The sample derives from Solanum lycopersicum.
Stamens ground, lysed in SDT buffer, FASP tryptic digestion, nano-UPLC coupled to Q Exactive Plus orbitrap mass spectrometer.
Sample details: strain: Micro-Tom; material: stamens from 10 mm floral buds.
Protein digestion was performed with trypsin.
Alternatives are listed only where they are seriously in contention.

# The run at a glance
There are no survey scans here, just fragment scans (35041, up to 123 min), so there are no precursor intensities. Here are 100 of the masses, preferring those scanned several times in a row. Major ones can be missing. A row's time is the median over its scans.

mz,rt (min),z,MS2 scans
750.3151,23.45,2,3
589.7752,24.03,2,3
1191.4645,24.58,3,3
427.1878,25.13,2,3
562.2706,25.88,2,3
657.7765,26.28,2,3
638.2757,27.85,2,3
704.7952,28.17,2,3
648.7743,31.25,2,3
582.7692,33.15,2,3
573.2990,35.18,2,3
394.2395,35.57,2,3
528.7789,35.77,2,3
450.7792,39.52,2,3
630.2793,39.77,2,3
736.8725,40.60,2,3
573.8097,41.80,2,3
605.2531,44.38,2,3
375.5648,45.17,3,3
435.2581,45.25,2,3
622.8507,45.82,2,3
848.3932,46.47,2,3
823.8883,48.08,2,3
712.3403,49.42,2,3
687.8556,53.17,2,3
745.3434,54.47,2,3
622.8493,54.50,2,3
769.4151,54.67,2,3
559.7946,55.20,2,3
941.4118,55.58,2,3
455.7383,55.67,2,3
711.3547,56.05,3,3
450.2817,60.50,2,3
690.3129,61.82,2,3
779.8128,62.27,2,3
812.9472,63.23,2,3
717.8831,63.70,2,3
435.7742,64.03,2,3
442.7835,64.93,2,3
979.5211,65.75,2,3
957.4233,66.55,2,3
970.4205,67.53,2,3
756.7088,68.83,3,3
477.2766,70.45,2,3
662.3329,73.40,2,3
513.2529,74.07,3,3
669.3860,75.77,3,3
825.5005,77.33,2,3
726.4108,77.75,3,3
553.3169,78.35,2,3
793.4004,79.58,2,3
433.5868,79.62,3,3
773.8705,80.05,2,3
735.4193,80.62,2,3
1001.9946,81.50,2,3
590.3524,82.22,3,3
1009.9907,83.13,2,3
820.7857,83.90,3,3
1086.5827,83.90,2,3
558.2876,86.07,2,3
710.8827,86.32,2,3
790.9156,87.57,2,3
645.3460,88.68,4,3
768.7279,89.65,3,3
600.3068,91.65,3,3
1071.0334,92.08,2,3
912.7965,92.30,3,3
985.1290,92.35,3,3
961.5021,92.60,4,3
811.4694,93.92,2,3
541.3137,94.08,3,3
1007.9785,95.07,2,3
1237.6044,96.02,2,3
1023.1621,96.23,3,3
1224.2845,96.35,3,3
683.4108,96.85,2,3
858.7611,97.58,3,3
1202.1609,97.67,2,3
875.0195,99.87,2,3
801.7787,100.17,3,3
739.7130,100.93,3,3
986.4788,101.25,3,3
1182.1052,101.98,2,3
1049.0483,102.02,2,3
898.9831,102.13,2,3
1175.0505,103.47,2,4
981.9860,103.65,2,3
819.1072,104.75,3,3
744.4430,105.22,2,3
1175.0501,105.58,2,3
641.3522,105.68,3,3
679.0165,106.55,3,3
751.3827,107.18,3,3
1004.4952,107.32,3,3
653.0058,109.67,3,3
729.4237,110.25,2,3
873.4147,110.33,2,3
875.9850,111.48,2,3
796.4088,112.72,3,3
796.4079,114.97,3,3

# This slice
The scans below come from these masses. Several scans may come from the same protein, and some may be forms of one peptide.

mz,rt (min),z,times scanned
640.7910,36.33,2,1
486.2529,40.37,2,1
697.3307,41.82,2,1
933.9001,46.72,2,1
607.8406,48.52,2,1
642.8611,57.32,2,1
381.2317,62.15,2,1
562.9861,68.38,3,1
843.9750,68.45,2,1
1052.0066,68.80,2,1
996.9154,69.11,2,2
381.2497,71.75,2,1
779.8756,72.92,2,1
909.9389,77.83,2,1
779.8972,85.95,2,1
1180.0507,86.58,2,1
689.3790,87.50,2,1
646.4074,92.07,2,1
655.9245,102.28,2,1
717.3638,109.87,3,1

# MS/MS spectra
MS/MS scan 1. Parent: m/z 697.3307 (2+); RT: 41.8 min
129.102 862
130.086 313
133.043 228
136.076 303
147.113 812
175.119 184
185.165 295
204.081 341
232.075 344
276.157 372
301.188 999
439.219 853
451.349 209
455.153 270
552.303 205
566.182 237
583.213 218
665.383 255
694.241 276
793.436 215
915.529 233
Fragment ions:
y1: 147.113
y2: 276.157
y3: 439.219
y4: 552.303
y5: 665.383
y6: 793.436
y1-H2O: 129.102
y1-NH3: 130.086
b5-H2O: 455.153
b6-H2O: 583.213
Imm-Y: 136.076
Ranking: {"EGDNGQQLIYEK": "95%"}

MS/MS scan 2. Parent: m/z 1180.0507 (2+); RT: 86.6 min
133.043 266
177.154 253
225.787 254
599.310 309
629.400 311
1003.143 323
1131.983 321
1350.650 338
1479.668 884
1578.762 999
Fragment ions:
y6: 629.400
y12: 1350.650
y13: 1479.668
y14: 1578.762
Imm-C(cam): 133.043
Ranking: {"MFC(cam)GTALVEFSNEEDAVNVVK": "60%"}

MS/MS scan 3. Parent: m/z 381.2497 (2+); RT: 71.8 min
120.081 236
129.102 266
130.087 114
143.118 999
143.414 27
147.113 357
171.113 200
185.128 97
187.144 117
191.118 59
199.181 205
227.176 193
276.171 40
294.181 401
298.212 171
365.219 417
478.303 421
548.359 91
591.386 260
Fragment ions:
y1: 147.113
y2: 294.181
y3: 365.219
y4: 478.303
y5: 591.386
b2: 171.113
y1-H2O: 129.102
y1-NH3: 130.087
y2-H2O: 276.171
a2: 143.118
IA internal: 185.128
LI-CO internal: 199.181
LI internal: 227.176
IIA internal: 298.212
Imm-F: 120.081
Ranking: {"GLIIAFK": "99%"}

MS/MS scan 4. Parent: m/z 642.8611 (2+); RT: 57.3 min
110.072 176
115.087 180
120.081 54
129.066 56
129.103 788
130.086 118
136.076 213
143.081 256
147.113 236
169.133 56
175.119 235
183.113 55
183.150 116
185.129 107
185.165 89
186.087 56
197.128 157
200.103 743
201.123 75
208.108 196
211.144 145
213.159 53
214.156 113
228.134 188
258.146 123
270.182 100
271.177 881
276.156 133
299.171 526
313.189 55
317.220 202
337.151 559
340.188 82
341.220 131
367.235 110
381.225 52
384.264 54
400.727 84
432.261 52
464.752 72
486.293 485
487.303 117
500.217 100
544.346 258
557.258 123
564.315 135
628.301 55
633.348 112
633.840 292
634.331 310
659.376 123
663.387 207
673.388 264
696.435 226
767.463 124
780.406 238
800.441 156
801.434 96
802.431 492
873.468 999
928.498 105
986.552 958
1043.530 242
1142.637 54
Fragment ions:
y1: 147.113
y3: 317.220
y6: 544.346
y7: 673.388
y8: 802.431
y9: 873.468
y10: 986.552
y12: 1142.637
b2: 143.081
b3: 200.103
b4: 299.171
y1-H2O: 129.103
y1-NH3: 130.086
a2: 115.087
a4: 271.177
AGV internal: 228.134
GVL internal: 270.182
AGVL internal: 341.220
Ranking: {"AAGVLAEEGGLAVK": "99%"}

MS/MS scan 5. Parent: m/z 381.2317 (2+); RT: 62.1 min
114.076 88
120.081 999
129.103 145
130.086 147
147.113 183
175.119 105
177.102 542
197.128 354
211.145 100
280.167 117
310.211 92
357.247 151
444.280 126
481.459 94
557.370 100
Fragment ions:
y1: 147.113
y3: 357.247
y4: 444.280
y5: 557.370
y1-H2O: 129.103
y1-NH3: 130.086
a2: 177.102
PL internal: 211.145
Imm-F: 120.081
Ranking: {"GFLSPLK": "90%"}

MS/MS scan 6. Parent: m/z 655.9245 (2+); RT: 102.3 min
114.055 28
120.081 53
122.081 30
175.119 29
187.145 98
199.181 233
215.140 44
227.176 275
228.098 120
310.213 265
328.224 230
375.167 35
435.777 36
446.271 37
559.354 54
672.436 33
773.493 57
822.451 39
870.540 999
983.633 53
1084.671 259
Fragment ions:
y1: 175.119
y4: 446.271
y5: 559.354
y6: 672.436
y7: 773.493
y8: 870.540
y8 2+: 435.777
y9: 983.633
y10: 1084.671
b2: 227.176
b3: 328.224
b3-H2O: 310.213
a2: 199.181
LT-CO internal: 187.145
LT internal: 215.140
Ranking: {"LLTLPTILTIGR": "99%"}

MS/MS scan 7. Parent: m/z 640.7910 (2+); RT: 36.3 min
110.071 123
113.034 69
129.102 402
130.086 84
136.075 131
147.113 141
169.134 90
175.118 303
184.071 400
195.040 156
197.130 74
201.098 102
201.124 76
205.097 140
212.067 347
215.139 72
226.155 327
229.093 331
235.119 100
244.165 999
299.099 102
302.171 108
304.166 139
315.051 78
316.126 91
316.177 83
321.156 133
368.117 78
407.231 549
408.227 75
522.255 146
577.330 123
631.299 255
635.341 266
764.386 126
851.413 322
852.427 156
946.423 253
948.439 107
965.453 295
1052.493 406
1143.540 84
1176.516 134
Fragment ions:
y1: 147.113
y2: 244.165
y3: 407.231
y4: 522.255
y5: 635.341
y6: 764.386
y7: 851.413
y8: 965.453
y9: 1052.493
b2: 229.093
b3: 316.126
y1-H2O: 129.102
y1-NH3: 130.086
y2-H2O: 226.155
y8-NH3: 948.439
b2-NH3: 212.067
b3-NH3: 299.099
a2: 201.098
Imm-Y: 136.075
Ranking: {"NNSNSELDYPK": "99%"}

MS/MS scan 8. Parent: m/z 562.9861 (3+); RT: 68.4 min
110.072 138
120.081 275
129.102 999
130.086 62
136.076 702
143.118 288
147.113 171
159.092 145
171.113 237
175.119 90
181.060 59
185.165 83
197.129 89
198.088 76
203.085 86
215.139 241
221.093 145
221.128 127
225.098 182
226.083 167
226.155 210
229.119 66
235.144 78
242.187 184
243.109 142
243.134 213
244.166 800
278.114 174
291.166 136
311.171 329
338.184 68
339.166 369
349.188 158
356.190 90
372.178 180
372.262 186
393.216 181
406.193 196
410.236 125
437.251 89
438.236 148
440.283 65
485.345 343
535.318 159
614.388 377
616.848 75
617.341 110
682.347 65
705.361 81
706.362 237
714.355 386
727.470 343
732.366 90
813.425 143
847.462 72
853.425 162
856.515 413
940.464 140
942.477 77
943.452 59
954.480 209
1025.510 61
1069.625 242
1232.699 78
Fragment ions:
y1: 147.113
y2: 244.166
y3: 372.262
y4: 485.345
y5: 614.388
y6: 727.470
y7: 856.515
y10: 1069.625
y10 2+: 535.318
y11: 1232.699
y11 2+: 616.848
b2: 243.109
b3: 356.190
b7: 732.366
y1-H2O: 129.102
y1-NH3: 130.086
y2-H2O: 226.155
b2-H2O: 225.098
b2-NH3: 226.083
b3-H2O: 338.184
b3-NH3: 339.166
b4-H2O: 437.251
b4-NH3: 438.236
b7-H2O: 714.355
b8-H2O: 813.425
b9-H2O: 942.477
b9-NH3: 943.452
EL-CO internal: 215.139
YG internal: 221.093
VE internal: 229.119
LK internal: 242.187
EL internal: 243.134
YGG internal: 278.114
ELE internal: 372.178
Imm-Y: 136.076
Ranking: {"QNLVYGGVELELKPK": "99%"}

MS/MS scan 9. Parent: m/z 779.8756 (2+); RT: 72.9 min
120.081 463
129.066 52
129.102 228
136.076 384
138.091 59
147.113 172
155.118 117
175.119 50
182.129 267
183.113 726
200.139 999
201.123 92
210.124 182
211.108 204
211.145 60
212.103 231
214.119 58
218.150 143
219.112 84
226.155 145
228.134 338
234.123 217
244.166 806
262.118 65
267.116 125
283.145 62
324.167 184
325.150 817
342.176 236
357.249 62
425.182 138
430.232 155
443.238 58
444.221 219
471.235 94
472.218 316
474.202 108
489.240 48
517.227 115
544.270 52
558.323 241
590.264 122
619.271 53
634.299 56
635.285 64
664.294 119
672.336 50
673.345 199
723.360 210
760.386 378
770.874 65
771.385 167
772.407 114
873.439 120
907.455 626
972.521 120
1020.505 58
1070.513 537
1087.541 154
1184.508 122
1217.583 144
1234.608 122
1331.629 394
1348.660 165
Fragment ions:
y1: 147.113
y2: 244.166
y3: 357.249
y5: 558.323
y6: 673.345
y7: 760.386
y8: 907.455
y9: 1070.513
y10: 1217.583
y11: 1331.629
b2: 228.134
b3: 342.176
b4: 489.240
y1-H2O: 129.102
y2-H2O: 226.155
b2-H2O: 210.124
b2-NH3: 211.108
b3-H2O: 324.167
b3-NH3: 325.150
b4-H2O: 471.235
b4-NH3: 472.218
b5-H2O: 634.299
b5-NH3: 635.285
b10-H2O: 1184.508
a2: 200.139
prec-H2O 2+: 770.874
LP internal: 211.145
VN internal: 214.119
NF-CO internal: 234.123
NF internal: 262.118
NFY internal: 425.182
Imm-F: 120.081
Imm-Y: 136.076
Ranking: {"QVNFYFSDSNLPK": "90%"}

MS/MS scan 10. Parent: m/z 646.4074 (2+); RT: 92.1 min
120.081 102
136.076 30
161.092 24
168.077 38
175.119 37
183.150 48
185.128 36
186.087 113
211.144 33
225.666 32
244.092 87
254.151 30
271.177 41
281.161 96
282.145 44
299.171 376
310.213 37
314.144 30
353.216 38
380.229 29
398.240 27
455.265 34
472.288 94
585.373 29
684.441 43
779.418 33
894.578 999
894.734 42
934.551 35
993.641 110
Fragment ions:
y1: 175.119
y4: 472.288
y5: 585.373
y6: 684.441
y8: 894.578
y9: 993.641
b2: 186.087
b3: 299.171
b4: 398.240
y4-NH3: 455.265
b2-H2O: 168.077
b3-H2O: 281.161
b3-NH3: 282.145
b4-H2O: 380.229
a3: 271.177
PL-CO internal: 183.150
PL internal: 211.144
LVP internal: 310.213
Ranking: {"QGLVPLVIPLSR": "99%"}

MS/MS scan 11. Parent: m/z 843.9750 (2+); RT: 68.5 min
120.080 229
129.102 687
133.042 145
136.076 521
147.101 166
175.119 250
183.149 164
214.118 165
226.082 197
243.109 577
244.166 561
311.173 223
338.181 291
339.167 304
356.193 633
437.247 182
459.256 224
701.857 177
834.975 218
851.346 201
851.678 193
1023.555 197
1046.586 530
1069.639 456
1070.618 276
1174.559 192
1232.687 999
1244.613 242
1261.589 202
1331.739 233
The same neutral mass as scan 8, in a different charge state and at about the same time. Recurring here: scan 8's b2, b3, y2, y10 and y11.
Fragment ions:
y2: 244.166
y10: 1069.639
y11: 1232.687
b2: 243.109
b3: 356.193
y1-H2O: 129.102
b2-NH3: 226.082
b3-H2O: 338.181
b3-NH3: 339.167
b4-H2O: 437.247
prec-H2O 2+: 834.975
GGV internal: 214.118
Imm-Y: 136.076
Ranking: {"QNLVYGGVELELKPK": "90%"}

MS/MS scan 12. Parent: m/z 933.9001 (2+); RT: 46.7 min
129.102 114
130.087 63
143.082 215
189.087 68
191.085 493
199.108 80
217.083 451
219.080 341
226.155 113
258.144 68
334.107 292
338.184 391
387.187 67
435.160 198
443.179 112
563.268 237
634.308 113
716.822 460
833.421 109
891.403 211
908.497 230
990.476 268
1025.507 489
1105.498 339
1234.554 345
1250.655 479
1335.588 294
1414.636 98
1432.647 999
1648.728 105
Fragment ions:
y5: 563.268
y6: 634.308
y8: 891.403
y9: 990.476
y10: 1105.498
y11: 1234.554
y12: 1335.588
y13: 1432.647
y13 2+: 716.822
y15: 1648.728
b2: 219.080
b3: 334.107
b4: 435.160
y1-H2O: 129.102
y1-NH3: 130.087
y2-H2O: 258.144
y3-H2O: 387.187
y13-H2O: 1414.636
a2: 191.085
DT-CO internal: 189.087
TP internal: 199.108
DT internal: 217.083
PTED internal: 443.179
Ranking: {"SMDTPTEDVEQASAEEK": "99%"}

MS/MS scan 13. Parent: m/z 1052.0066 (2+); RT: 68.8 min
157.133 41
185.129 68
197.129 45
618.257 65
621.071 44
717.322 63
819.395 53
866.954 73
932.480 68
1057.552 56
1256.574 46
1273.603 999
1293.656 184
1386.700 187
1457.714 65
Fragment ions:
y7: 819.395
y8: 932.480
y11: 1273.603
y12: 1386.700
y13: 1457.714
b2: 185.129
b7: 717.322
y11-NH3: 1256.574
a2: 157.133
Ranking: {"ALVDSC(cam)ALPEDLSNENSIR": "90%"}

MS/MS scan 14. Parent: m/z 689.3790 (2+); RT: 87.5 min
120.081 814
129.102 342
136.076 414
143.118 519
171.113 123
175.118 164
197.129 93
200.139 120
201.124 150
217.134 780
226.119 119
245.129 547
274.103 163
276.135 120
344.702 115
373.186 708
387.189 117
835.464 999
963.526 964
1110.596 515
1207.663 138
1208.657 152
Fragment ions:
y1: 175.118
y6 2+: 344.702
y7: 835.464
y8: 963.526
y9: 1110.596
y10: 1207.663
b2: 171.113
a2: 143.118
PF-CO internal: 217.134
PF internal: 245.129
FQ internal: 276.135
PFQ internal: 373.186
Imm-F: 120.081
y10 13C: 1208.657
Ranking: {"GLPFQFPTTITR": "99%"}

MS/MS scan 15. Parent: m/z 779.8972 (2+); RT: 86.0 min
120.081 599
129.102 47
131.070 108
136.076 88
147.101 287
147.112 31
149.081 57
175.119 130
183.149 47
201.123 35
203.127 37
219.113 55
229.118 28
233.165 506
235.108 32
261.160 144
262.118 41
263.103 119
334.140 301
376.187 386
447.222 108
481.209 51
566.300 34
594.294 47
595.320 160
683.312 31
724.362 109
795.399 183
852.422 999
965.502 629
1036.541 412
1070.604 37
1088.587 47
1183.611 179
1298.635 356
Fragment ions:
y1: 175.119
y5: 595.320
y6: 724.362
y7: 795.399
y8: 852.422
y9: 965.502
y10: 1036.541
y11: 1183.611
y12: 1298.635
b2: 261.160
b3: 376.187
b5: 594.294
a2: 233.165
a5: 566.300
ID-CO internal: 201.123
FA internal: 219.113
ID internal: 229.118
DF-CO internal: 235.108
DF internal: 263.103
DFA internal: 334.140
IDFA internal: 447.222
Imm-F: 120.081
Imm-Y: 136.076
Ranking: {"FIDFAIGAESGYIR": "99%"}

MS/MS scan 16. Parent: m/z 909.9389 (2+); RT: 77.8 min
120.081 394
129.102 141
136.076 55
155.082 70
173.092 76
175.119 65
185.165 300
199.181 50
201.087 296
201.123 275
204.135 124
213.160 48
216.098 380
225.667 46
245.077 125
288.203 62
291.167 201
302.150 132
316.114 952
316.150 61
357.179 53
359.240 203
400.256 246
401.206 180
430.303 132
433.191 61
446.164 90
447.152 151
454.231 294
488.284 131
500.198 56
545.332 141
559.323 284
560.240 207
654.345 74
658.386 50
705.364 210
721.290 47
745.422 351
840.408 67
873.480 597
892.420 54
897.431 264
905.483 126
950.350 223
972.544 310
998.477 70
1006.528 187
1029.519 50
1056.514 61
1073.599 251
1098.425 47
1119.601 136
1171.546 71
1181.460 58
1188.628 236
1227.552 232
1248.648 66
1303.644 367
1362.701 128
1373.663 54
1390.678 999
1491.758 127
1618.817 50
Fragment ions:
y1: 175.119
y2: 288.203
y3: 359.240
y4: 488.284
y5: 559.323
y6: 658.386
y7: 745.422
y8: 873.480
y9: 972.544
y10: 1073.599
y11: 1188.628
y12: 1303.644
y13: 1390.678
y15: 1618.817
b2: 201.087
b3: 316.114
y13-NH3: 1373.663
a2: 173.092
IS internal: 201.123
QS internal: 216.098
ED internal: 245.077
DIS internal: 316.150
Ranking: {"AEDISDDTVQSVAEALR": "99%"}

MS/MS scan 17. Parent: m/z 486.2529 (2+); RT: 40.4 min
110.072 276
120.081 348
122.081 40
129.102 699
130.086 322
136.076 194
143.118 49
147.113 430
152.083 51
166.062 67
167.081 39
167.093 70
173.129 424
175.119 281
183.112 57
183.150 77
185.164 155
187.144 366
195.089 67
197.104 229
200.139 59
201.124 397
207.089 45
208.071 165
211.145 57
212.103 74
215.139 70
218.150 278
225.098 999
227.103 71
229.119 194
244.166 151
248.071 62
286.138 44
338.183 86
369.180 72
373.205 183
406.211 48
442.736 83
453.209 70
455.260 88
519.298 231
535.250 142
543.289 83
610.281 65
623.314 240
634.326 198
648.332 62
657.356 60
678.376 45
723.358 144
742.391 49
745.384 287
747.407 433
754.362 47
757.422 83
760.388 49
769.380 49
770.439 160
Fragment ions:
y1: 147.113
y2: 218.150
y4: 406.211
y5: 519.298
y6: 634.326
y7: 747.407
y8 2+: 442.736
b2: 225.098
b3: 338.183
b4: 453.209
b6: 623.314
b7: 754.362
y1-H2O: 129.102
y1-NH3: 130.086
y2-H2O: 200.139
y2-NH3: 201.124
b2-H2O: 207.089
a2: 197.104
LD internal: 229.119
DLG internal: 286.138
Imm-H: 110.072
Ranking: {"SHLDLGMAK": "99%"}

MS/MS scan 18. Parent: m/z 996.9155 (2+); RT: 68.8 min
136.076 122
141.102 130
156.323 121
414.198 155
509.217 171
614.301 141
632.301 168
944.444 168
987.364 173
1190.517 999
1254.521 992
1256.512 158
Fragment ions: no assignments
Ranking: no peptide assigned

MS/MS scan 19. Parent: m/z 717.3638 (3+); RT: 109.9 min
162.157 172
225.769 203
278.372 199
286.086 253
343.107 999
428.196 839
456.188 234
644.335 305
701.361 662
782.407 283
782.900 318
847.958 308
Fragment ions:
y14 2+: 782.900
b13 2+: 701.361
Ranking: {"RLC(cam)GVSVIRSGESM(ox)ENALR": "40%"}

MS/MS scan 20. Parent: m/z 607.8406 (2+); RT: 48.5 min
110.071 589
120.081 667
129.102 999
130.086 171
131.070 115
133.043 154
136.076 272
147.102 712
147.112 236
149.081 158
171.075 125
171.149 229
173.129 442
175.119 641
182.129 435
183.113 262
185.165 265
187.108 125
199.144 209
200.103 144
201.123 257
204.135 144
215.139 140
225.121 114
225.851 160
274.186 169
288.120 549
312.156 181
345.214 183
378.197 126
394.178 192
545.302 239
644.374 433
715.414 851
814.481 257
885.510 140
Fragment ions:
y1: 147.112
y2: 204.135
y5: 545.302
y6: 644.374
y7: 715.414
y8: 814.481
y9: 885.510
b2: 201.123
y1-H2O: 129.102
y1-NH3: 130.086
y2-NH3: 187.108
b2-H2O: 183.113
b3-H2O: 312.156
a2: 173.129
SEA internal: 288.120
Ranking: {"LSEAVAVNNLGK": "99%"}

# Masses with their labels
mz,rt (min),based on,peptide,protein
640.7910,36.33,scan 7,NNSNSELDYPK,La protein 1 (A0A3Q7HPT6)
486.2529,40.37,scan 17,SHLDLGMAK,La protein 1 (A0A3Q7HPT6)
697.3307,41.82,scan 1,EGDNGQQLIYEK,Multifunctional fusion protein (A0A3Q7HG29)
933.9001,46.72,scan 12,SMDTPTEDVEQASAEEK,La protein 1 (A0A3Q7HPT6)
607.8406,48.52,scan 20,LSEAVAVNNLGK,CDP-diacylglycerol--glycerol-3-phosphate 1-phosphatidyltransferase (A0A3Q7FYP4)
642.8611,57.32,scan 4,AAGVLAEEGGLAVK,La protein 1 (A0A3Q7HPT6)
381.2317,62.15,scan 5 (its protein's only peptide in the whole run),GFLSPLK,Isochorismatase-like domain-containing protein (A0A3Q7IR17) (rests on one peptide)
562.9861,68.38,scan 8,QNLVYGGVELELKPK,La protein 1 (A0A3Q7HPT6)
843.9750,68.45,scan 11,QNLVYGGVELELKPK,La protein 1 (A0A3Q7HPT6)
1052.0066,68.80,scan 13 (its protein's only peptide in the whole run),ALVDSC(cam)ALPEDLSNENSIR,aspartyl aminopeptidase (A0A3Q7IPG6) (rests on one peptide)
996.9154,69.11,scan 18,not assigned,-
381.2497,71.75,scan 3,GLIIAFK,La protein 1 (A0A3Q7HPT6)
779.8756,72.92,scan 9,QVNFYFSDSNLPK,La protein 1 (A0A3Q7HPT6)
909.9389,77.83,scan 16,AEDISDDTVQSVAEALR,La protein 1 (A0A3Q7HPT6)
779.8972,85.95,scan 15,FIDFAIGAESGYIR,La protein 1 (A0A3Q7HPT6)
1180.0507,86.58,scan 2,MFC(cam)GTALVEFSNEEDAVNVVK (uncertain),"La protein 1 (A0A3Q7HPT6), if the peptide is right"
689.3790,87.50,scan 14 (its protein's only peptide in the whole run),GLPFQFPTTITR,Zinc protease PQQL-like (A0A3Q7J2N7) (rests on one peptide)
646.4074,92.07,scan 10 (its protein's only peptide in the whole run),QGLVPLVIPLSR,Cyclin delta-3 (A0A3Q7FBR4) (rests on one peptide)
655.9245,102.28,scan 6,LLTLPTILTIGR,CDP-diacylglycerol--glycerol-3-phosphate 1-phosphatidyltransferase (A0A3Q7FYP4)
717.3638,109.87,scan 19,RLC(cam)GVSVIRSGESM(ox)ENALR (only a guess),"Multifunctional fusion protein (A0A3Q7HG29), if the peptide is right"

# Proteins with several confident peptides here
- Scans 3, 4, 7, 8, 9, 11, 12, 15, 16 and 17: 9 peptides of La protein 1 (LOC101259467, A0A3Q7HPT6). These scans cover residues 16-28, 57-82, 176-190, 217-234, 325-341, 371-384 and 396-409 of its 477 residues. Scan 2 may belong here too.
- Scans 6 and 20: 2 peptides of CDP-diacylglycerol--glycerol-3-phosphate 1-phosphatidyltransferase (LOC101255486, A0A3Q7FYP4). These scans cover residues 114-125 and 239-250 of its 309 residues.